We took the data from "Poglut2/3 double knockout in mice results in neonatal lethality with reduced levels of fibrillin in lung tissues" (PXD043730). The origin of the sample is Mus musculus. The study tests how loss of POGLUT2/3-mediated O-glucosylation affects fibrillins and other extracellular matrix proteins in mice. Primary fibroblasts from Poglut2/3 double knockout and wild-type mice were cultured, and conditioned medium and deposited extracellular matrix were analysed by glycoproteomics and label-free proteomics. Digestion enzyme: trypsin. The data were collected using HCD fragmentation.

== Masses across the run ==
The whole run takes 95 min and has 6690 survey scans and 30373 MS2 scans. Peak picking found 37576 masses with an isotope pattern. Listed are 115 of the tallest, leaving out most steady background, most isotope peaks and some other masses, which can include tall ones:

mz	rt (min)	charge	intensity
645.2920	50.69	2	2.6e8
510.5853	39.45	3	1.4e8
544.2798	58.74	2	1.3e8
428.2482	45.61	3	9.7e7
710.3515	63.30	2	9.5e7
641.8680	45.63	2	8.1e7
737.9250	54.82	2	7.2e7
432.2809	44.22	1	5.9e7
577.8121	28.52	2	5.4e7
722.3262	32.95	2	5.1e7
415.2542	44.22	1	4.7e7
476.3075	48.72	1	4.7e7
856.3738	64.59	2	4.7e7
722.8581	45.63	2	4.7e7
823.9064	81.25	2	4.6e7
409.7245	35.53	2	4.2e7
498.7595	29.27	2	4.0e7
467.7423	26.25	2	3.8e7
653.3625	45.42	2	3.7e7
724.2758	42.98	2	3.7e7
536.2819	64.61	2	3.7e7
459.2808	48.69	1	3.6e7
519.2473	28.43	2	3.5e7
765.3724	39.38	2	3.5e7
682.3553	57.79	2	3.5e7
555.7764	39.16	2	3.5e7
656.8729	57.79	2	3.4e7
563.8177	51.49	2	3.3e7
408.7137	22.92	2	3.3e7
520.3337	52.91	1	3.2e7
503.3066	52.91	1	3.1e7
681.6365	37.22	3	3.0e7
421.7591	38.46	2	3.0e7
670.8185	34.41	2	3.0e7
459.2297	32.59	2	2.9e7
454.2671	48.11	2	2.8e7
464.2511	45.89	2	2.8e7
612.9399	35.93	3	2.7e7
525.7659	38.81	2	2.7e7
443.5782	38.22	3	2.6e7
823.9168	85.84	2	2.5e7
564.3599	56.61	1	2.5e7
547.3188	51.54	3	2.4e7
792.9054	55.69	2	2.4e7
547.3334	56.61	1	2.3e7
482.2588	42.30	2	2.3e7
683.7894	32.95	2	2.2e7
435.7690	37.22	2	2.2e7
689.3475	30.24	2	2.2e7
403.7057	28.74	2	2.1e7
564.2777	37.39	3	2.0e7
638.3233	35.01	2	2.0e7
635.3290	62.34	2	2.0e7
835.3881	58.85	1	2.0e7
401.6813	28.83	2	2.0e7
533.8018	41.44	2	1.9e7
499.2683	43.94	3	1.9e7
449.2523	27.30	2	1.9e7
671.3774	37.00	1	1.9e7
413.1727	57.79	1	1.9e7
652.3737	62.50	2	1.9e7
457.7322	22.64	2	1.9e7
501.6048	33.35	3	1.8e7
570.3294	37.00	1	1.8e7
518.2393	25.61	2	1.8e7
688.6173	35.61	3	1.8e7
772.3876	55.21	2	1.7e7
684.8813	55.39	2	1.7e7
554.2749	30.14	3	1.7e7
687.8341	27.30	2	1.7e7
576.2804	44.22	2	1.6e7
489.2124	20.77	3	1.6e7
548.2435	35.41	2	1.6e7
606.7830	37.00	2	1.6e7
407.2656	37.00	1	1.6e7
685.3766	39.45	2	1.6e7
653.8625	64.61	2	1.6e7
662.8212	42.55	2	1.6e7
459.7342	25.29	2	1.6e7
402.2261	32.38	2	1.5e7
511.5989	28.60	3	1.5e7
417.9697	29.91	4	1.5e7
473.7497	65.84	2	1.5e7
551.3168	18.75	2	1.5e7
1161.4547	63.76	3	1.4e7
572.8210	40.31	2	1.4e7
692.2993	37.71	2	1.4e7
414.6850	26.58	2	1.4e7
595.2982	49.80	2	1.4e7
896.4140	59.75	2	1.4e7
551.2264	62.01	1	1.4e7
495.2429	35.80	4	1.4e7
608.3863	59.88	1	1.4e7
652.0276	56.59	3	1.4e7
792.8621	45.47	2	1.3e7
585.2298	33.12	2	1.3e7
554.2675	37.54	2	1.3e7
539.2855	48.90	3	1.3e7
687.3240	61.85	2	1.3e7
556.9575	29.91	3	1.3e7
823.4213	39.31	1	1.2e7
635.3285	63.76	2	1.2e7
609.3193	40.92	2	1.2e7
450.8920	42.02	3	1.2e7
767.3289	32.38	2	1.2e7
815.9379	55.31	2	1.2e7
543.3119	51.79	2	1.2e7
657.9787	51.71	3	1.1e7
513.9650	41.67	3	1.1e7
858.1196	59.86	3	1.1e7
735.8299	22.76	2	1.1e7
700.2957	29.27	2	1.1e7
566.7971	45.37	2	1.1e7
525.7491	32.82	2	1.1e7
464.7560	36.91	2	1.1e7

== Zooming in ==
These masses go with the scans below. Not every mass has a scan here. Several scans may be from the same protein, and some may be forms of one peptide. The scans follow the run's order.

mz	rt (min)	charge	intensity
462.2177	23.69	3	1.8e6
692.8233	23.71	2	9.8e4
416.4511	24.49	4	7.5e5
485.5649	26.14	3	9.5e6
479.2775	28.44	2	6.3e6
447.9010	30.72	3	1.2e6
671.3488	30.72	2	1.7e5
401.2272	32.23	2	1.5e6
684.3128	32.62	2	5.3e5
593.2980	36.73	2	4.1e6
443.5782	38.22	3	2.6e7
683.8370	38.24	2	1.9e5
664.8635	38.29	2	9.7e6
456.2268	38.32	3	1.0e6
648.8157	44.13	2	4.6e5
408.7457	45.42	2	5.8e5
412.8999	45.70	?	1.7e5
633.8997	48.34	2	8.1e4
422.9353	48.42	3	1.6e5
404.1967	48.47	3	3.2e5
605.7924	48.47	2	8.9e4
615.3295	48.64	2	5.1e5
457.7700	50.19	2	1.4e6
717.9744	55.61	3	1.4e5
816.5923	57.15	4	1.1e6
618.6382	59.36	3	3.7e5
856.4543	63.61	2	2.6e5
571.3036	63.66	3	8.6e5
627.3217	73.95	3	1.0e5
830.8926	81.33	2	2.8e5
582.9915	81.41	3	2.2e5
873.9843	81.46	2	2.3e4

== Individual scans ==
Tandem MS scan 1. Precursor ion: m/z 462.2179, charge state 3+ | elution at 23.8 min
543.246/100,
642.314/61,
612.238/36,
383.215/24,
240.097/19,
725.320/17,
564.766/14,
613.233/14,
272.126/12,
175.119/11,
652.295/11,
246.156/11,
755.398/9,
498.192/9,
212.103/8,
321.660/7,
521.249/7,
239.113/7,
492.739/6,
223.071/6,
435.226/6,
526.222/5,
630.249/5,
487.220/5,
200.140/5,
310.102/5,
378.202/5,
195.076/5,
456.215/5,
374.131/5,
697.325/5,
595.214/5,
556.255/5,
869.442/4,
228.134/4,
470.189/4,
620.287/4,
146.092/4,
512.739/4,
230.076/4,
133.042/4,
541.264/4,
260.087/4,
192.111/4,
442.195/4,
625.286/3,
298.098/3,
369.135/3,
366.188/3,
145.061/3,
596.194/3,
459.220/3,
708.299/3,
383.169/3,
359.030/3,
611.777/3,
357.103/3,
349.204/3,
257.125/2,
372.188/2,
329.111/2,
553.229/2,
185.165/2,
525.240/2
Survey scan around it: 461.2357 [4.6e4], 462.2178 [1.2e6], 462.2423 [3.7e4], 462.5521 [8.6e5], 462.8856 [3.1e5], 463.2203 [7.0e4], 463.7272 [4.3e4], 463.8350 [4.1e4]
Identified fragments: 543.246 (y4), 642.314 (y5), 612.238 (b6-H2O), 383.215 (y3), 240.097 (b2-NH3), 725.320 (b7-H2O), 564.766 (y10²⁺), 272.126 (y4²⁺), 175.119 (y1), 246.156 (y2), 755.398 (y6), 498.192 (b5-H2O), 321.660 (y5²⁺), 521.249 (y9²⁺), 239.113 (b2-H2O), 492.739 (y8²⁺), 435.226 (y7²⁺), 526.222 (y4-NH3), 630.249 (b6), 200.140 (internal NL-CO), 378.202 (y6²⁺), 456.215 (p-H2O³⁺), 374.131 (internal SGDN), 556.255 (y10-NH3²⁺), 869.442 (y7), 228.134 (internal NL), 620.287 (y11-NH3²⁺), 512.739 (y9-NH3²⁺), 230.076 (internal DN), 133.042 (imm. C(cam)), 260.087 (internal SGD), 192.111 (y3²⁺), 625.286 (y5-NH3), 298.098 (internal C(cam)H), 369.135 (internal C(cam)HA), 366.188 (y3-NH3), 145.061 (internal SG), 383.169 (b4-H2O), 257.125 (b2)
Best candidate: QQSGDNLVC(cam)HAR 0.99
Source protein: Cytokine receptor-like factor 1 (Crlf1, Q9JM58)

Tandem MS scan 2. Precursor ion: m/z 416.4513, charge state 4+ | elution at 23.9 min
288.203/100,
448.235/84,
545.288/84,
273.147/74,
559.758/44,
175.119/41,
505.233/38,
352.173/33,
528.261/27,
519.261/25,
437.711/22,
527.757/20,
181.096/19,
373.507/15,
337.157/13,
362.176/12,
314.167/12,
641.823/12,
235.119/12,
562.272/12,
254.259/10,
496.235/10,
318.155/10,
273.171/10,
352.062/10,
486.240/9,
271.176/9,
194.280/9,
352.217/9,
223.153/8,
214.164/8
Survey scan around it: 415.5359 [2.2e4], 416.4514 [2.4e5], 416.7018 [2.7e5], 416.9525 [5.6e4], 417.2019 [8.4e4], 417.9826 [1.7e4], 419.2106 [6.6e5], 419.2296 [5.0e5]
Identified fragments: 288.203 (y2), 448.235 (y3), 545.288 (y4), 273.147 (y4²⁺), 559.758 (b10²⁺), 175.119 (y1), 528.261 (y4-NH3), 181.096 (b2-CH4SO), 373.507 (b10³⁺), 235.119 (internal PH), 318.155 (b3-CH4SO), 271.176 (y2-NH3)
Best candidate: M(ox)PHIKGHEGDPC(cam)LR 0.70 or something else 0.30
Source protein: Dickkopf-related protein 2 (Dkk2, Q9QYZ8), if the peptide is right

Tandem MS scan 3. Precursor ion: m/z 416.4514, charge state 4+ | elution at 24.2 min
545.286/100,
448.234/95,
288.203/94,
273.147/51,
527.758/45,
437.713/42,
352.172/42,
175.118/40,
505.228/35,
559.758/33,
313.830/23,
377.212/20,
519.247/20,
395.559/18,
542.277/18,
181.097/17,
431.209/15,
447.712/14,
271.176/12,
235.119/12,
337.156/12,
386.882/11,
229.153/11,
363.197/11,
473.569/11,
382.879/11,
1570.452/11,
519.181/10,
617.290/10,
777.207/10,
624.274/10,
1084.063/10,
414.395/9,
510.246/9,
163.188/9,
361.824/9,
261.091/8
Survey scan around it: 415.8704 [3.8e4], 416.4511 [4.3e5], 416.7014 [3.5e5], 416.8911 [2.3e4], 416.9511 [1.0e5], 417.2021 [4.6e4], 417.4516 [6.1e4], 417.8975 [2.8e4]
Identified fragments: 545.286 (y4), 448.234 (y3), 288.203 (y2), 273.147 (y4²⁺), 175.118 (y1), 559.758 (b10²⁺), 181.097 (b2-CH4SO), 431.209 (y3-NH3), 271.176 (y2-NH3), 235.119 (internal PH), 473.569 (y12³⁺)
Best candidate: M(ox)PHIKGHEGDPC(cam)LR 0.85 or something else 0.15
Source protein: Dickkopf-related protein 2 (Dkk2, Q9QYZ8)

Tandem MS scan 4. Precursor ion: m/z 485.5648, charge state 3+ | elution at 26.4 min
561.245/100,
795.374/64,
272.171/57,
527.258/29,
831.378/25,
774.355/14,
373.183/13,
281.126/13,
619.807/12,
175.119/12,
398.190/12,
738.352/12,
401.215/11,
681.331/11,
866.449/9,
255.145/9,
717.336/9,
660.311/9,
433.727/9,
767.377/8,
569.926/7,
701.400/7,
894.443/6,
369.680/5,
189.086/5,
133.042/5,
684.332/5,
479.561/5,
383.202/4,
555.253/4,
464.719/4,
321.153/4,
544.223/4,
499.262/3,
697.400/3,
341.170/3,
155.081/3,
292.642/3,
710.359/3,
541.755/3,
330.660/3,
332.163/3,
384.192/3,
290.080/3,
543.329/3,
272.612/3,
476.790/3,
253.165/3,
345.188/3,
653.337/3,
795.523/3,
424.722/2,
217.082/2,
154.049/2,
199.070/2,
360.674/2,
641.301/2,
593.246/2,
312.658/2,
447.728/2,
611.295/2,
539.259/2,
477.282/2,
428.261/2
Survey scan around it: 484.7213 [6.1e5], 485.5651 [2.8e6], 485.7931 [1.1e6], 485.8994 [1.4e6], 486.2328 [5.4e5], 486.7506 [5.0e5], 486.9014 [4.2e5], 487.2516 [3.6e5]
Identified fragments: 561.245 (y4), 795.374 (b9), 272.171 (y2), 527.258 (b5), 831.378 (y8), 774.355 (y7), 373.183 (b3), 281.126 (y4²⁺), 619.807 (y12²⁺), 175.119 (y1), 398.190 (b9²⁺), 738.352 (b8), 401.215 (y3), 681.331 (b7), 866.449 (a10), 255.145 (y2-NH3), 717.336 (y6), 660.311 (y5), 767.377 (a9), 894.443 (b10), 369.680 (b8²⁺), 189.086 (a2), 133.042 (imm. C(cam)), 684.332 (y13²⁺), 479.561 (p-H2O³⁺), 383.202 (y3-H2O), 464.719 (y9²⁺), 544.223 (y4-NH3), 499.262 (a5), 341.170 (b7²⁺), 155.081 (internal PG), 710.359 (a8), 541.755 (y11²⁺), 330.660 (y5²⁺), 332.163 (b7-H2O²⁺), 384.192 (y3-NH3), 290.080 (internal C(cam)E), 272.612 (y4-NH3²⁺), 345.188 (a3), 653.337 (a7), 217.082 (b2), 199.070 (b2-H2O), 360.674 (b8-H2O²⁺), 312.658 (b6²⁺), 447.728 (b10²⁺), 611.295 (y12-NH3²⁺)
Best candidate: SERPGPGGGVC(cam)EPR 0.99
Source protein: Cytokine receptor-like factor 1 (Crlf1, Q9JM58)

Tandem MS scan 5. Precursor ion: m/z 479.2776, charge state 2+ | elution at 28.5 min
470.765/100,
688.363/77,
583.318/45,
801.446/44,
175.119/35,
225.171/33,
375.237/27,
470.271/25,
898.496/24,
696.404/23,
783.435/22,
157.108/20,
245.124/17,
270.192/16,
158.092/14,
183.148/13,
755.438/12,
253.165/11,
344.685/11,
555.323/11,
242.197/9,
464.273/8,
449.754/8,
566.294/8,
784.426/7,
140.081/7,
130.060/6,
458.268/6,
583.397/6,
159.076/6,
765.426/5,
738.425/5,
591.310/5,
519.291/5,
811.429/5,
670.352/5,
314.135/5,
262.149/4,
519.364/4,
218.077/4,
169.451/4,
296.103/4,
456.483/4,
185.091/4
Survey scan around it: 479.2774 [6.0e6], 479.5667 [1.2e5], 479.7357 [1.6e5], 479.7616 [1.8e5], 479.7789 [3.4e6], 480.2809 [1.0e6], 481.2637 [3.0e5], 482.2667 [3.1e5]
Identified fragments: 470.765 (p-NH3²⁺), 688.363 (y6), 583.318 (b5), 801.446 (y7), 175.119 (y1), 375.237 (y3), 470.271 (p-H2O²⁺), 696.404 (b6), 783.435 (b7), 157.108 (y1-H2O), 245.124 (y2-NH3), 270.192 (b2), 158.092 (y1-NH3), 755.438 (a7), 253.165 (b2-NH3), 344.685 (y6²⁺), 555.323 (a5), 242.197 (a2), 566.294 (b5-NH3), 784.426 (y7-NH3), 765.426 (b7-H2O), 591.310 (y5), 670.352 (y6-H2O), 314.135 (internal PSE), 262.149 (y2), 185.091 (internal PS)
Best candidate: RLPSELSR 0.99
Source protein: Cytokine receptor-like factor 1 (Crlf1, Q9JM58)

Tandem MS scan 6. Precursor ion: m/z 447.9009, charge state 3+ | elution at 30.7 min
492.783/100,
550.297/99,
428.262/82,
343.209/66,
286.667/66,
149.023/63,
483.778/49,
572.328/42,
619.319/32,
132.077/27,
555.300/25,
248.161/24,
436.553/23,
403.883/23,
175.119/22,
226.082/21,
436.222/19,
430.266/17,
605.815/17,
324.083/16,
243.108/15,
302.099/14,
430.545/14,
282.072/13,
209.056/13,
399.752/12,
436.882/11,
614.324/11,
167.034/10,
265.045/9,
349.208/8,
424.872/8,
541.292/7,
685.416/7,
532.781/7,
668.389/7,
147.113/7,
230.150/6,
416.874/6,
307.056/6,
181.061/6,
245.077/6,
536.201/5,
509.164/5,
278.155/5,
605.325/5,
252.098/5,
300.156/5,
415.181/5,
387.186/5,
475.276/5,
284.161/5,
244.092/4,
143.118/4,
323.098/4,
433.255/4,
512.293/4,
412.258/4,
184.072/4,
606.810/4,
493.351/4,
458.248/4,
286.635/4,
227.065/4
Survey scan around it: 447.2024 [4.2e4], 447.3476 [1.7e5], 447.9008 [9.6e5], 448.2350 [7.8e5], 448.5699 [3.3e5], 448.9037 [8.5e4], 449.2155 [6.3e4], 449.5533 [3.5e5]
Identified fragments: 492.783 (y9²⁺), 550.297 (y10²⁺), 428.262 (y8²⁺), 343.209 (y6²⁺), 286.667 (y5²⁺), 483.778 (y9-H2O²⁺), 572.328 (y5), 555.300 (y5-NH3), 175.119 (y1), 226.082 (b2-NH3), 605.815 (y11-NH3²⁺), 243.108 (b2), 302.099 (internal DEG), 399.752 (y7²⁺), 614.324 (y11²⁺), 541.292 (y10-H2O²⁺), 685.416 (y6), 668.389 (y6-NH3), 245.077 (internal DE), 278.155 (y5-NH3²⁺), 605.325 (y11-H2O²⁺), 300.156 (internal EGI), 415.181 (internal DEGI), 475.276 (y4), 244.092 (internal QD), 458.248 (y4-NH3), 227.065 (internal DE-H2O)
Best candidate: NQDEGILPSGRR 0.99
Source protein: Cytokine receptor-like factor 1 (Crlf1, Q9JM58)

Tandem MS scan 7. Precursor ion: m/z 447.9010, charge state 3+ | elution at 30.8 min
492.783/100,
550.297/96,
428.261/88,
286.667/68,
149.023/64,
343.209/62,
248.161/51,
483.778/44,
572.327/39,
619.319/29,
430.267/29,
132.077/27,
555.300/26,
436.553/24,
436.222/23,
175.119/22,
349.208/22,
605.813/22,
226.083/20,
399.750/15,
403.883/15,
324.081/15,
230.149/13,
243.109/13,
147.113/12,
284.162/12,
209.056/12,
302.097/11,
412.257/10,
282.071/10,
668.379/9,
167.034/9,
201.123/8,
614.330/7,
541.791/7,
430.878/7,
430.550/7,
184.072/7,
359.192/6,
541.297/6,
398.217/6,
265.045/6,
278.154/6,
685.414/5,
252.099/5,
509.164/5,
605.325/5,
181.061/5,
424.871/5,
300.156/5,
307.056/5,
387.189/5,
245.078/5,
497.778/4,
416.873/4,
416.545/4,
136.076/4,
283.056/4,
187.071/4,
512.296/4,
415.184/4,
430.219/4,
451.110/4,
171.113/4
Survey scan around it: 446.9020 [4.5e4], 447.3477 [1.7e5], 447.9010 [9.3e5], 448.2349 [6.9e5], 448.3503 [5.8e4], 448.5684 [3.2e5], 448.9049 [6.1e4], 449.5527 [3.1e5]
The same precursor as scan 6 and at about the same time. The peaks in common include scan 6's y5²⁺, y6, y6²⁺, y7²⁺, y8²⁺, y9²⁺, y10²⁺ and y11²⁺.
Identified fragments: 492.783 (y9²⁺), 550.297 (y10²⁺), 428.261 (y8²⁺), 286.667 (y5²⁺), 343.209 (y6²⁺), 483.778 (y9-H2O²⁺), 572.327 (y5), 555.300 (y5-NH3), 175.119 (y1), 605.813 (y11-NH3²⁺), 226.083 (b2-NH3), 399.750 (y7²⁺), 243.109 (b2), 302.097 (internal DEG), 668.379 (y6-NH3), 614.330 (y11²⁺), 541.297 (y10-H2O²⁺), 398.217 (internal PSGR), 278.154 (y5-NH3²⁺), 685.414 (y6), 605.325 (y11-H2O²⁺), 300.156 (internal EGI), 245.078 (internal DE), 187.071 (internal EG), 415.184 (internal DEGI), 171.113 (internal GI)
Best candidate: NQDEGILPSGRR 0.99
Source protein: Cytokine receptor-like factor 1 (Crlf1, Q9JM58)

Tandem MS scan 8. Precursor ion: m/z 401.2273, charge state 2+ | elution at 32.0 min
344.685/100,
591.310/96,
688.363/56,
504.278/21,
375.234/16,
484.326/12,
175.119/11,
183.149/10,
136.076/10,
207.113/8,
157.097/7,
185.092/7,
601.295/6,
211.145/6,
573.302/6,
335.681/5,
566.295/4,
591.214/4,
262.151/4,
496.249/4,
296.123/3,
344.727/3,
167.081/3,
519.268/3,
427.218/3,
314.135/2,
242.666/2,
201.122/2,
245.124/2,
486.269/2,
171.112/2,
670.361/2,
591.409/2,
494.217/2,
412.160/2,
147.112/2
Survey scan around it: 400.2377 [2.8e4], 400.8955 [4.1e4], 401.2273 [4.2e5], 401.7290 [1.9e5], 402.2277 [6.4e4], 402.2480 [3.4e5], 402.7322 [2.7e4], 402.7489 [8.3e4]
Compared with scan 5, this peptide measures about 156.10 Da lighter. The peaks in common include scan 5's y1, y2, y3, y5, y6 and y6²⁺. Moved by the same mass: scan 5's b5 to 427.218 (b4 here).
Identified fragments: 344.685 (y6²⁺), 591.310 (y5), 688.363 (y6), 504.278 (y4), 375.234 (y3), 175.119 (y1), 183.149 (a2), 157.097 (internal PS-CO), 185.092 (internal PS), 211.145 (b2), 573.302 (y5-H2O), 335.681 (y6-H2O²⁺), 262.151 (y2), 296.123 (internal PSE-H2O), 167.081 (internal PS-H2O), 427.218 (b4), 314.135 (internal PSE), 201.122 (internal LS), 245.124 (y2-NH3), 486.269 (y4-H2O)
Best candidate: LPSELSR 0.99
Source protein: Cytokine receptor-like factor 1 (Crlf1, Q9JM58)

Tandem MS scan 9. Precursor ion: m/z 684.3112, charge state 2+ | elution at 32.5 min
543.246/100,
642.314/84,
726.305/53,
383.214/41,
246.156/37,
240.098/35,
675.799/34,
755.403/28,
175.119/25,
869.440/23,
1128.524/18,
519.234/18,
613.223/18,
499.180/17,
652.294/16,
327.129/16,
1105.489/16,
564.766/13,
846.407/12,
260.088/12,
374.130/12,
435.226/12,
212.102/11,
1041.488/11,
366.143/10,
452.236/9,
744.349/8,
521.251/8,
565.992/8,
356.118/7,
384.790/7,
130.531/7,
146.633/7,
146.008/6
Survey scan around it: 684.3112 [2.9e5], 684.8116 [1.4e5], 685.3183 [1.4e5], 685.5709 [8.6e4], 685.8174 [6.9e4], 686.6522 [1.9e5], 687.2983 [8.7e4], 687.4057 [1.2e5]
Compared with scan 1, this peptide measures about 17.02 Da lighter. The peaks in common include that scan's y3, y4, y5, y6, y7, y7²⁺, y9²⁺ and y10²⁺. Moved by the same mass: scan 1's b2 to 240.098, b6 to 613.223.
Identified fragments: 543.246 (y4), 642.314 (y5), 726.305 (b7), 383.214 (y3), 246.156 (y2), 240.098 (b2), 675.799 (p-NH3²⁺), 755.403 (y6), 175.119 (y1), 869.440 (y7), 1128.524 (y10), 613.223 (b6), 499.180 (b5), 327.129 (b3), 564.766 (y10²⁺), 260.088 (internal SGD), 374.130 (internal SGDN), 435.226 (y7²⁺), 212.102 (a2), 1041.488 (y9), 366.143 (b4-H2O), 521.251 (y9²⁺)
Best candidate: (pyro)-QQSGDNLVC(cam)HAR 0.99
Source protein: Cytokine receptor-like factor 1 (Crlf1, Q9JM58)

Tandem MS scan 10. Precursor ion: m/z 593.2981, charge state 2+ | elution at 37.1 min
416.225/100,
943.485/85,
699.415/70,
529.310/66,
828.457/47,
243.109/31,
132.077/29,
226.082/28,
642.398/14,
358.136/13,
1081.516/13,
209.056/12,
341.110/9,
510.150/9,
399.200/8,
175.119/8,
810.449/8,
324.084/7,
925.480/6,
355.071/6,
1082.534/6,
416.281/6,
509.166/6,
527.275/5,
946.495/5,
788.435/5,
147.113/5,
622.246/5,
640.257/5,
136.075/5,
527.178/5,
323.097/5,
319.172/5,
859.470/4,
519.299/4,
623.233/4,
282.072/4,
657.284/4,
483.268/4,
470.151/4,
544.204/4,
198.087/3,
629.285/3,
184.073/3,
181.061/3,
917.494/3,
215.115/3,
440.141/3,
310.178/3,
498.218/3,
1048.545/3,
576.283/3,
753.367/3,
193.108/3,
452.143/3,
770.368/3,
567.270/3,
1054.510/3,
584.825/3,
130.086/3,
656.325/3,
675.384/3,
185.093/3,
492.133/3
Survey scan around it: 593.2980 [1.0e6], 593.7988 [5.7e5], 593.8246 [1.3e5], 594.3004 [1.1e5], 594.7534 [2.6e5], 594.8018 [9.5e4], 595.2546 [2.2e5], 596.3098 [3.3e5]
Relative to scan 6, the neutral mass is about 156.10 Da lighter. Recurring here: scan 6's b2 and y1. Moved by the same mass: scan 6's y4 to 319.172 (y3 here), y5 to 416.225 (y4 here), y6 to 529.310 (y5 here).
Identified fragments: 416.225 (y4), 943.485 (y9), 699.415 (y7), 529.310 (y5), 828.457 (y8), 243.109 (b2), 226.082 (b2-NH3), 642.398 (y6), 358.136 (b3), 341.110 (b3-NH3), 399.200 (y4-NH3), 175.119 (y1), 810.449 (y8-H2O), 925.480 (y9-H2O), 527.275 (y10-H2O²⁺), 640.257 (b6-NH3), 527.178 (b5-NH3), 319.172 (y3), 657.284 (b6), 470.151 (b4-NH3), 544.204 (b5), 629.285 (a6), 215.115 (a2), 770.368 (b7), 1054.510 (y10-NH3), 185.093 (internal PS)
Best candidate: NQDEGILPSGR 0.99
Source protein: Cytokine receptor-like factor 1 (Crlf1, Q9JM58)

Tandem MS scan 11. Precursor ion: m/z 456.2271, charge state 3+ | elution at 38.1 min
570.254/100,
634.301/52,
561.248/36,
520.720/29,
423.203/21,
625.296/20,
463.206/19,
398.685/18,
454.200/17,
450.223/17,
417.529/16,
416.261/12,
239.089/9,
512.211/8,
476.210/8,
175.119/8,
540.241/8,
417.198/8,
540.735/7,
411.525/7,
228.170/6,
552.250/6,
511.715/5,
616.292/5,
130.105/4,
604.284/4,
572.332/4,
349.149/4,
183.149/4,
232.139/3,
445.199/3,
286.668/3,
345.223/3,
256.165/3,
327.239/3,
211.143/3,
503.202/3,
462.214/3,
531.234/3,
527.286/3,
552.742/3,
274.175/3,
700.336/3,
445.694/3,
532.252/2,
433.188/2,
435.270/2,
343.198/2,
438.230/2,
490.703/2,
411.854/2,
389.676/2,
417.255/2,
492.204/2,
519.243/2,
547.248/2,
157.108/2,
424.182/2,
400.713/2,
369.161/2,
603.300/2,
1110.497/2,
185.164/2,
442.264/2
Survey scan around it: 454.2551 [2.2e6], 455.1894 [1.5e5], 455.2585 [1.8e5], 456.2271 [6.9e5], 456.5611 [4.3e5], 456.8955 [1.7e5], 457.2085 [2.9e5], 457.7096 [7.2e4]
Identified fragments: 570.254 (y11²⁺), 634.301 (y12²⁺), 561.248 (y11-H2O²⁺), 520.720 (y10²⁺), 423.203 (y12³⁺), 625.296 (y12-H2O²⁺), 463.206 (y9²⁺), 398.685 (y8²⁺), 454.200 (y9-H2O²⁺), 450.223 (p-H2O³⁺), 416.261 (y4), 512.211 (y10-NH3²⁺), 476.210 (b9²⁺), 175.119 (y1), 228.170 (b2), 511.715 (y10-H2O²⁺), 349.149 (y7²⁺), 232.139 (y2), 345.223 (y3), 327.239 (b3), 211.143 (b2-NH3), 343.198 (internal KVD), 389.676 (y8-H2O²⁺), 157.108 (y1-H2O), 442.264 (b4)
Best candidate: VKVDEVGGEALGR plus a calcium ion in place of two protons (+37.947 Da), site not determined 0.90
Source protein: Hemoglobin fetal subunit beta (P02081, Bos taurus) (or a close relative), a common contaminant

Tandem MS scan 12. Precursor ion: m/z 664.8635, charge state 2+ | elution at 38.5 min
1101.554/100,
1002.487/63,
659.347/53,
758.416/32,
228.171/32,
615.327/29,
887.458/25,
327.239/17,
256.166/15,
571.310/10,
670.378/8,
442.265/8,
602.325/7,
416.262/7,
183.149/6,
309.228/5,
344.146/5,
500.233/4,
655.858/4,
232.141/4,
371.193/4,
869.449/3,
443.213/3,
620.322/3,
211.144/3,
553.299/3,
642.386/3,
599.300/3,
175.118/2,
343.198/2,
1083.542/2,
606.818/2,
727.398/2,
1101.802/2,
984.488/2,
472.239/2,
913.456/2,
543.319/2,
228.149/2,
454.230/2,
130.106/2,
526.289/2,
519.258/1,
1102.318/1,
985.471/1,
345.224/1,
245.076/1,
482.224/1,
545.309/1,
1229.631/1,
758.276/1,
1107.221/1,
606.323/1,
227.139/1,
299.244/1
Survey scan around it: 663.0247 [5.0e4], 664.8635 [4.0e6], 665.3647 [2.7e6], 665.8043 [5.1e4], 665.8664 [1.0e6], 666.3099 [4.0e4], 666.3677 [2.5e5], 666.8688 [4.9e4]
Against scan 11, the neutral mass is about 37.95 Da lighter. Recurring here: that scan's b2, b3, b4, y1, y2, y3 and y4. Shifted by that mass, divided by the ion's charge: scan 11's y12²⁺ to 615.327.
Identified fragments: 1101.554 (y11), 1002.487 (y10), 659.347 (y7), 758.416 (y8), 228.171 (b2), 615.327 (y12²⁺), 887.458 (y9), 327.239 (b3), 571.310 (b5), 670.378 (b6), 442.265 (b4), 602.325 (y6), 416.262 (y4), 309.228 (b3-H2O), 344.146 (internal VDE), 655.858 (p-H2O²⁺), 232.141 (y2), 371.193 (internal GEAL), 869.449 (y9-H2O), 443.213 (internal VDEV), 211.144 (b2-NH3), 553.299 (b5-H2O), 642.386 (a6), 175.118 (y1), 343.198 (internal KVD), 1083.542 (y11-H2O), 606.818 (y12-NH3²⁺), 727.398 (b7), 472.239 (internal KVDE), 913.456 (b9), 345.224 (y3), 245.076 (internal DE), 545.309 (y5), 606.323 (y12-H2O²⁺), 299.244 (a3)
Best candidate: VKVDEVGGEALGR 0.99
Source protein: Hemoglobin fetal subunit beta (P02081, Bos taurus) (or a close relative), a common contaminant

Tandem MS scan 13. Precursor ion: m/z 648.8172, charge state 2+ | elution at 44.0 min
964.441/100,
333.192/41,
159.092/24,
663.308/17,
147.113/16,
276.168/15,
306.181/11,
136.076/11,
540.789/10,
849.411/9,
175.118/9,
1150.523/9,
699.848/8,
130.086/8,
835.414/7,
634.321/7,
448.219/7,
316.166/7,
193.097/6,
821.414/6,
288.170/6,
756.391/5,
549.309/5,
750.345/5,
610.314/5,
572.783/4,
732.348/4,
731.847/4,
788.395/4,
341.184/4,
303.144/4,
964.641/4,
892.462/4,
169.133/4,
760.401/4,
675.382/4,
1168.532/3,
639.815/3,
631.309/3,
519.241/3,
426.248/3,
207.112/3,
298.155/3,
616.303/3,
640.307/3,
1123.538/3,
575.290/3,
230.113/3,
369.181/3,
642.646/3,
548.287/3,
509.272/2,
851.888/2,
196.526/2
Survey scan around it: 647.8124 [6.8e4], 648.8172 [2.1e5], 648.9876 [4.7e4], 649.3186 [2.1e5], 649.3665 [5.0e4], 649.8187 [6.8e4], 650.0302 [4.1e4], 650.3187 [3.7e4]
Identified fragments: 964.441 (b8), 333.192 (y2), 159.092 (imm. W), 663.308 (b5), 147.113 (y1), 136.076 (imm. Y), 849.411 (b7), 1150.523 (b9), 130.086 (y1-NH3), 634.321 (y5), 448.219 (y3), 316.166 (y2-NH3), 821.414 (a7), 750.345 (b6), 303.144 (b2-NH3), 639.815 (p-H2O²⁺), 616.303 (y5-H2O), 640.307 (p-NH3²⁺), 548.287 (b4)
Best candidate: YRVEDSVDWK 0.99
Source protein: Cytokine receptor-like factor 1 (Crlf1, Q9JM58)

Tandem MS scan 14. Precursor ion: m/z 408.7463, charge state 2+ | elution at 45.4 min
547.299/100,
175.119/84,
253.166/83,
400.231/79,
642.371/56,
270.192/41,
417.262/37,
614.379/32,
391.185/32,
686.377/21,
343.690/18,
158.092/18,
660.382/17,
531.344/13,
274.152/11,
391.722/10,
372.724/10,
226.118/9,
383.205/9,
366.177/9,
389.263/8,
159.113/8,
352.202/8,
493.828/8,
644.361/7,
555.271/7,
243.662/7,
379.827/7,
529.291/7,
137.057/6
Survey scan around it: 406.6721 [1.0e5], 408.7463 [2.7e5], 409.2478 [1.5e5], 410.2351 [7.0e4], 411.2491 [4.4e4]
Identified fragments: 547.299 (y5), 175.119 (y1), 253.166 (b2-NH3), 400.231 (y4), 642.371 (b6), 270.192 (b2), 417.262 (b3), 614.379 (a6), 686.377 (y6-NH3), 343.690 (y6-NH3²⁺), 158.092 (y1-NH3), 274.152 (y5²⁺), 226.118 (internal AGP), 383.205 (y4-NH3), 389.263 (a3), 352.202 (y6²⁺)
Best candidate: LRFAGPR 0.90
Source protein: BCLAF1 and THRAP3 family member 3 (Bclaf3, A2AG58)

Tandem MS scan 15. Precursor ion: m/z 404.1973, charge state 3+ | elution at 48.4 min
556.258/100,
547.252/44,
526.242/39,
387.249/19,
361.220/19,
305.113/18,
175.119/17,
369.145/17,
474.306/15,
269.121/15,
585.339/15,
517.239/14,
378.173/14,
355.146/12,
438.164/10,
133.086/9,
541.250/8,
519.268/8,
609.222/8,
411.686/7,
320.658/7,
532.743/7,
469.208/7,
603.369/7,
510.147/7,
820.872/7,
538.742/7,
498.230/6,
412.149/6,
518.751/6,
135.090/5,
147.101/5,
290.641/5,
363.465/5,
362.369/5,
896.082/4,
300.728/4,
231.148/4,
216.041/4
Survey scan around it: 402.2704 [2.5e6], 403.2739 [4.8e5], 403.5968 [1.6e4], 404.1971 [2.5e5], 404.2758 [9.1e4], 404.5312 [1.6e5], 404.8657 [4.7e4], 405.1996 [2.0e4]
Identified fragments: 556.258 (y10²⁺), 547.252 (y10-H2O²⁺), 361.220 (y3), 175.119 (y1), 474.306 (y4), 585.339 (y5-NH3), 378.173 (y6²⁺), 609.222 (b6)
Best candidate: VGGLEDQLSVR + a calcium ion in place of two protons (+37.947 Da) (site open) 0.90
Source protein: Cytokine receptor-like factor 1 (Crlf1, Q9JM58)

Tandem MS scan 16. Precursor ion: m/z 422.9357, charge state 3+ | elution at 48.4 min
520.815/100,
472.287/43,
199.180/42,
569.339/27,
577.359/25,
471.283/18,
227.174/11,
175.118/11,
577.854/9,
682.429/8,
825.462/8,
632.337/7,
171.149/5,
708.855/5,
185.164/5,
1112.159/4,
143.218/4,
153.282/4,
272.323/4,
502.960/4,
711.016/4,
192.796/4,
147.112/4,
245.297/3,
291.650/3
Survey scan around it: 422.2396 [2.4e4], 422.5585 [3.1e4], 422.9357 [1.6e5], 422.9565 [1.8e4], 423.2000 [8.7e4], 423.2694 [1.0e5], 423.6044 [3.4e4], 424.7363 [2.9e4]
Identified fragments: 520.815 (y9²⁺), 472.287 (y4), 199.180 (a2), 577.359 (y10²⁺), 471.283 (y8²⁺), 227.174 (b2), 175.118 (y1), 825.462 (y7-NH3)
Best candidate: LIVVVRDPVTR 0.99
Source protein: Heparan sulfate glucosamine 3-O-sulfotransferase 3A1 (Hs3st3a1, Q8BKN6) (or a close relative)

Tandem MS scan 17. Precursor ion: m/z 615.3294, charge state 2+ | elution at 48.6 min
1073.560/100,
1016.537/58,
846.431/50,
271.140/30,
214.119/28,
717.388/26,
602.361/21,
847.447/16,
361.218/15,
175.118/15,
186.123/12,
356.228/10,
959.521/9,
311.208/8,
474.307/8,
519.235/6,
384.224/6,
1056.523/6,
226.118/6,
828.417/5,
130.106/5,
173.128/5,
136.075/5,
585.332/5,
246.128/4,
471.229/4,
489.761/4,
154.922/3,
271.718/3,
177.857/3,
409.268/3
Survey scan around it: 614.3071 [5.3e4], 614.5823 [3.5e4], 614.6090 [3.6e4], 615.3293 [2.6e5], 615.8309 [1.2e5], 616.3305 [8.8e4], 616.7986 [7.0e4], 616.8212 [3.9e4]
Relative to scan 15, the neutral mass is about 19.07 Da heavier. Shared peaks include scan 15's y1, y3 and y4.
Identified fragments: 1073.560 (y10), 1016.537 (y9), 846.431 (y7), 271.140 (b3), 214.119 (b2), 717.388 (y6), 602.361 (y5), 361.218 (y3), 175.118 (y1), 186.123 (a2), 356.228 (a4), 959.521 (y8), 474.307 (y4), 384.224 (b4), 1056.523 (y10-NH3), 828.417 (y7-H2O), 585.332 (y5-NH3)
Best candidate: (cam)-VGGLEDQLSVR 0.80 or something else 0.20
Source protein: Cytokine receptor-like factor 1 (Crlf1, Q9JM58), if the peptide is right

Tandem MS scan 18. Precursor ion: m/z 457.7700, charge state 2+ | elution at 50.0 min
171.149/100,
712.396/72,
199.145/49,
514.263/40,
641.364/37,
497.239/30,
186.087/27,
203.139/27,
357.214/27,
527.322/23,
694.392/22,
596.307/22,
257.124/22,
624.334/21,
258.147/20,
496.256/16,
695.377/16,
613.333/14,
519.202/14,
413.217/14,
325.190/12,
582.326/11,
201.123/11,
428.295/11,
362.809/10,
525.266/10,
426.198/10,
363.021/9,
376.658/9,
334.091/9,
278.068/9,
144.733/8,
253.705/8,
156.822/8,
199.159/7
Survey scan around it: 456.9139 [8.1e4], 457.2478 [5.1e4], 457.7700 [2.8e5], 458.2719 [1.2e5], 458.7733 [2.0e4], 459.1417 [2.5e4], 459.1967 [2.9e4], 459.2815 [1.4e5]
Identified fragments: 171.149 (a2), 712.396 (b8), 199.145 (b2), 641.364 (b7), 186.087 (internal AN), 203.139 (y2), 357.214 (b4), 527.322 (b6), 694.392 (b8-H2O), 257.124 (internal ANA), 624.334 (b7-NH3), 258.147 (internal VTG), 695.377 (b8-NH3), 201.123 (internal VT)
Best candidate: VVTGVANALA 0.98
Source protein: Hemoglobin fetal subunit beta (P02081, Bos taurus) (or a close relative), a common contaminant

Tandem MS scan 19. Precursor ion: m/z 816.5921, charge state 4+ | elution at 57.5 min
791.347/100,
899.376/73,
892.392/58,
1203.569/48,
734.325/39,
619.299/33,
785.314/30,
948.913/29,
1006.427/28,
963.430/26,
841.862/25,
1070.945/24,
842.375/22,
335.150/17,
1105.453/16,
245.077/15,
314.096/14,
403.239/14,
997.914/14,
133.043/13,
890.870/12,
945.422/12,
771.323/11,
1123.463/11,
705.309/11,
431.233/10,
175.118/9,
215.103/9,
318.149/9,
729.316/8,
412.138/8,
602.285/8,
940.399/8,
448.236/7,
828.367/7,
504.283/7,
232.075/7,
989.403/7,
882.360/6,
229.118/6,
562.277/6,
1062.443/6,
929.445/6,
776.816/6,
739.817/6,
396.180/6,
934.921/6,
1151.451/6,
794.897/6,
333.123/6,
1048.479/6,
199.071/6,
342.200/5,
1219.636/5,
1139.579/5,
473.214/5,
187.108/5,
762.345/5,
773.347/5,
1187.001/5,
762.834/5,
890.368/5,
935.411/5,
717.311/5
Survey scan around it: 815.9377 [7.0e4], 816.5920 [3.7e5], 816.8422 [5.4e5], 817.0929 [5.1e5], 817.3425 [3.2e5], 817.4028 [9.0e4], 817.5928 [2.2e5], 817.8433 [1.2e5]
Identified fragments: none
Best candidate: unidentified

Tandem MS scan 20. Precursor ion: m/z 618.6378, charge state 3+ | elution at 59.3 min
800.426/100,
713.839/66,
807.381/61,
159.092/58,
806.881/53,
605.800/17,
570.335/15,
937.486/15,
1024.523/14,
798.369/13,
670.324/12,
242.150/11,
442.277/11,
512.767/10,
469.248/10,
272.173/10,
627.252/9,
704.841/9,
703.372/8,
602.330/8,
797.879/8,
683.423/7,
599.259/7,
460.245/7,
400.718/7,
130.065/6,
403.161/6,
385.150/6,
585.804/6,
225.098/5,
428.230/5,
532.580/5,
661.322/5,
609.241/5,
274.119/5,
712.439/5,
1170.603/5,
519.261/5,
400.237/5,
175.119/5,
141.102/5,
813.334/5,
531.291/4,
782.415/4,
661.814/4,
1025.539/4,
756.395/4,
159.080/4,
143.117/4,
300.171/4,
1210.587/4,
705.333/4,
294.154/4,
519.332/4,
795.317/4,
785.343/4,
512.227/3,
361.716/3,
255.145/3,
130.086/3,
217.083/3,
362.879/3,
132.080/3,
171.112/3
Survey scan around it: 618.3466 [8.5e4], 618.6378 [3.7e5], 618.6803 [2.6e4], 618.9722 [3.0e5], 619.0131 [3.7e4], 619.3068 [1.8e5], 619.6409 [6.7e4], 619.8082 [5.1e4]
Identified fragments: 800.426 (y8), 713.839 (y13²⁺), 807.381 (y14²⁺ isotope), 159.092 (imm. W), 806.881 (y14²⁺), 605.800 (y11²⁺), 937.486 (y9), 1024.523 (y10), 798.369 (y14-NH3²⁺), 670.324 (y12²⁺), 242.150 (b3), 512.767 (y10²⁺), 469.248 (y9²⁺), 272.173 (y2), 704.841 (y13-H2O²⁺), 703.372 (y7), 602.330 (y6), 797.879 (y14-H2O²⁺), 460.245 (y4), 400.718 (y8²⁺), 403.161 (internal WSE), 385.150 (internal WSE-H2O), 225.098 (internal SH), 428.230 (b4), 661.322 (y12-H2O²⁺), 274.119 (internal WS), 400.237 (a4), 175.119 (y1), 531.291 (y5), 782.415 (y8-H2O), 661.814 (y12-NH3²⁺), 143.117 (internal GI-CO), 300.171 (internal IW), 1210.587 (y11), 705.333 (y13-NH3²⁺), 255.145 (y2-NH3), 217.083 (internal SE), 171.112 (internal GI)
Best candidate: AGIWSEWSHPTAASTPR 0.99
Source protein: Cytokine receptor-like factor 1 (Crlf1, Q9JM58)
Likely interfering peptide: LTRLDLSENQIQGIPR, 3+, precursor 618.35. Ions: 442.277 (y4), 570.335 (y5), 683.423 (y6), 712.439 (b6)

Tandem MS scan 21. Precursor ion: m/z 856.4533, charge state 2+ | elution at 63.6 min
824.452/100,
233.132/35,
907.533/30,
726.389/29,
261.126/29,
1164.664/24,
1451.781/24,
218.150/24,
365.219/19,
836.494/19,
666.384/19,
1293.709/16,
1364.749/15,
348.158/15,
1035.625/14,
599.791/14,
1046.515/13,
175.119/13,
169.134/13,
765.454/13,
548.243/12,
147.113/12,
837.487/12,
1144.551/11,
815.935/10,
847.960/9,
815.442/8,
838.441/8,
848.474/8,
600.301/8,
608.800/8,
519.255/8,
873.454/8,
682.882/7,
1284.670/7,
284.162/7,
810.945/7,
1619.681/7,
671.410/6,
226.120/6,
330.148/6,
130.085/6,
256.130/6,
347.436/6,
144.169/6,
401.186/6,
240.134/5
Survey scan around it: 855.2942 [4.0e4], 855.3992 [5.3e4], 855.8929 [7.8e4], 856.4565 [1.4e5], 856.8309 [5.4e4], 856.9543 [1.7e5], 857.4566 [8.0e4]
Identified fragments: 824.452 (p-CH4SO²⁺), 233.132 (a2), 907.533 (y9), 726.389 (y14²⁺), 261.126 (b2), 1164.664 (y11), 1451.781 (y14), 218.150 (y2), 365.219 (y3), 836.494 (y8), 666.384 (y6), 1293.709 (y12), 1364.749 (y13), 348.158 (b3), 1035.625 (y10), 1046.515 (b10), 765.454 (y7), 548.243 (b5), 147.113 (y1), 608.800 (b12-H2O²⁺), 682.882 (y13²⁺), 284.162 (b3-CH4SO), 330.148 (b3-H2O), 130.085 (y1-NH3), 401.186 (b4-H2O)
Best candidate: M(ox)LSAEEKAAVTSLFAK 0.99
Source protein: Hemoglobin fetal subunit beta (P02081, Bos taurus) (or a close relative), a common contaminant

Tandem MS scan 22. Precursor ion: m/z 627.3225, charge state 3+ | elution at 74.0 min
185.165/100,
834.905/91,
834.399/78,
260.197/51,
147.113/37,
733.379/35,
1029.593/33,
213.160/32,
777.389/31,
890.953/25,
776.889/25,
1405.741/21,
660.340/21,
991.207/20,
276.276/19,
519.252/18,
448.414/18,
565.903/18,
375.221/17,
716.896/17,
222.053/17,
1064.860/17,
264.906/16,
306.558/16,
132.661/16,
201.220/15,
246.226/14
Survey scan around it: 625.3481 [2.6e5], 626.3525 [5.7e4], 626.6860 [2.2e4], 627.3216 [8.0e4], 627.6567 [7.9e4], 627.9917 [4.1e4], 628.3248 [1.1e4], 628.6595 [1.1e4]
Identified fragments: 185.165 (a2), 834.905 (y14²⁺ isotope), 834.399 (y14²⁺), 260.197 (y2), 147.113 (y1), 733.379 (y12²⁺), 1029.593 (y9), 213.160 (b2), 777.389 (y13²⁺ isotope), 890.953 (y15²⁺), 776.889 (y13²⁺), 375.221 (y3)
Best candidate: VLDSFC(cam)EGLKQLDDLK 0.99
Source protein: Hemoglobin fetal subunit beta (P02081, Bos taurus) (or a close relative), a common contaminant

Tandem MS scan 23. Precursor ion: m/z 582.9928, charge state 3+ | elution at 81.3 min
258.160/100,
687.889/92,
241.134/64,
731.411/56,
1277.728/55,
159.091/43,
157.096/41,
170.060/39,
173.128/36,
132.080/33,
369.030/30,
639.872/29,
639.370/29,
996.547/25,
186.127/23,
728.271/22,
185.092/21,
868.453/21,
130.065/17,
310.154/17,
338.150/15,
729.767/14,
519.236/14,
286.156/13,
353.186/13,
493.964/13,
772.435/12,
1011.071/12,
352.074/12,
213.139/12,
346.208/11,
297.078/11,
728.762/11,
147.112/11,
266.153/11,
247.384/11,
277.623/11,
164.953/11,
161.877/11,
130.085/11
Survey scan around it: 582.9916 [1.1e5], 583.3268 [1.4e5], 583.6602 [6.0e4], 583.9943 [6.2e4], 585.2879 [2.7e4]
Identified fragments: 258.160 (a2), 687.889 (y12²⁺), 731.411 (y13²⁺), 1277.728 (y11), 159.091 (imm. W), 157.096 (internal SP-CO), 639.872 (y11²⁺ isotope), 639.370 (y11²⁺), 996.547 (y8), 185.092 (internal SP), 868.453 (y7), 286.156 (b2), 772.435 (y14-NH3²⁺), 346.208 (y3), 147.112 (y1), 130.085 (y1-NH3)
Best candidate: WVSPPALKDFLFQAK 0.99
Source protein: Cytokine receptor-like factor 1 (Crlf1, Q9JM58)

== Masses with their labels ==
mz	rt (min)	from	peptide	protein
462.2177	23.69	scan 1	QQSGDNLVC(cam)HAR	Crlf1
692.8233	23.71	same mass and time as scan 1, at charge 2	QQSGDNLVC(cam)HAR	Crlf1
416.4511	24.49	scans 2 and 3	M(ox)PHIKGHEGDPC(cam)LR	Dkk2
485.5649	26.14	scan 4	SERPGPGGGVC(cam)EPR	Crlf1
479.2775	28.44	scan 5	RLPSELSR	Crlf1
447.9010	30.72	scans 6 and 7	NQDEGILPSGRR	Crlf1
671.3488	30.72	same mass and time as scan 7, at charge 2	NQDEGILPSGRR	Crlf1
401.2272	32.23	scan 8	LPSELSR	Crlf1
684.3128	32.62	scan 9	(pyro)-QQSGDNLVC(cam)HAR	Crlf1
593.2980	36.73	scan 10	NQDEGILPSGR	Crlf1
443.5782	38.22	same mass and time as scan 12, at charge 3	VKVDEVGGEALGR	Hemoglobin fetal subunit beta (P02081) of Bos taurus (or a close relative), a contaminant
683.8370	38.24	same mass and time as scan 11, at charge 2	VKVDEVGGEALGR with a calcium ion in place of two protons (+37.947 Da) (unlocalised)	Hemoglobin fetal subunit beta (P02081) of Bos taurus (or a close relative), a contaminant
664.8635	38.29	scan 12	VKVDEVGGEALGR	Hemoglobin fetal subunit beta (P02081) of Bos taurus (or a close relative), a contaminant
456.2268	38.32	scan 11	VKVDEVGGEALGR with a calcium ion in place of two protons (+37.947 Da); the site is not settled	Hemoglobin fetal subunit beta (P02081) of Bos taurus (or a close relative), a contaminant
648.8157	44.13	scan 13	YRVEDSVDWK	Crlf1
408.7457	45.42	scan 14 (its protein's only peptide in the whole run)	LRFAGPR	Bclaf3 (rests on one peptide)
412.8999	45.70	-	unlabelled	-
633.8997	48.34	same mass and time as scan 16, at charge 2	LIVVVRDPVTR	Hs3st3a1 (or a close relative)
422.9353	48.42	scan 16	LIVVVRDPVTR	Hs3st3a1 (or a close relative)
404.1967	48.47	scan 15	VGGLEDQLSVR with a calcium ion in place of two protons (+37.947 Da); the site is not settled	Crlf1
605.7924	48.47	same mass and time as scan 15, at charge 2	VGGLEDQLSVR with a calcium ion in place of two protons (+37.947 Da) (unlocalised)	Crlf1
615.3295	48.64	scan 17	(cam)-VGGLEDQLSVR (uncertain)	Crlf1, if the peptide is right
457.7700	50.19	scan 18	VVTGVANALA	Hemoglobin fetal subunit beta (P02081) of Bos taurus (or a close relative), a contaminant
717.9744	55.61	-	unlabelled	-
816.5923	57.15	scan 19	unlabelled	-
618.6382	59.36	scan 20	AGIWSEWSHPTAASTPR	Crlf1
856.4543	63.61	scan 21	M(ox)LSAEEKAAVTSLFAK	Hemoglobin fetal subunit beta (P02081) of Bos taurus (or a close relative), a contaminant
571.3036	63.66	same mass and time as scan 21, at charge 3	M(ox)LSAEEKAAVTSLFAK	Hemoglobin fetal subunit beta (P02081) of Bos taurus (or a close relative), a contaminant
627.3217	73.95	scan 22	VLDSFC(cam)EGLKQLDDLK	Hemoglobin fetal subunit beta (P02081) of Bos taurus (or a close relative), a contaminant
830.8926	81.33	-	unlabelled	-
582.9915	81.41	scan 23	WVSPPALKDFLFQAK	Crlf1
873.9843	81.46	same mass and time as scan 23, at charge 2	WVSPPALKDFLFQAK	Crlf1

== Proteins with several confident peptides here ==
- Scans 1, 4, 5, 6, 7, 8, 9, 10, 13, 15, 20 and 23: 10 peptides of Cytokine receptor-like factor 1 (Crlf1, Q9JM58). These scans cover residues 85-92, 111-122, 249-274, 279-288, 327-357 and 406-417 of its 425 residues. Scan 17 may belong here too.
- Scans 11, 12, 18, 21 and 22: 4 peptides of Hemoglobin fetal subunit beta (P02081, Bos taurus), a common contaminant. These scans cover residues 1-29, 66-81 and 132-141 of its 145 residues.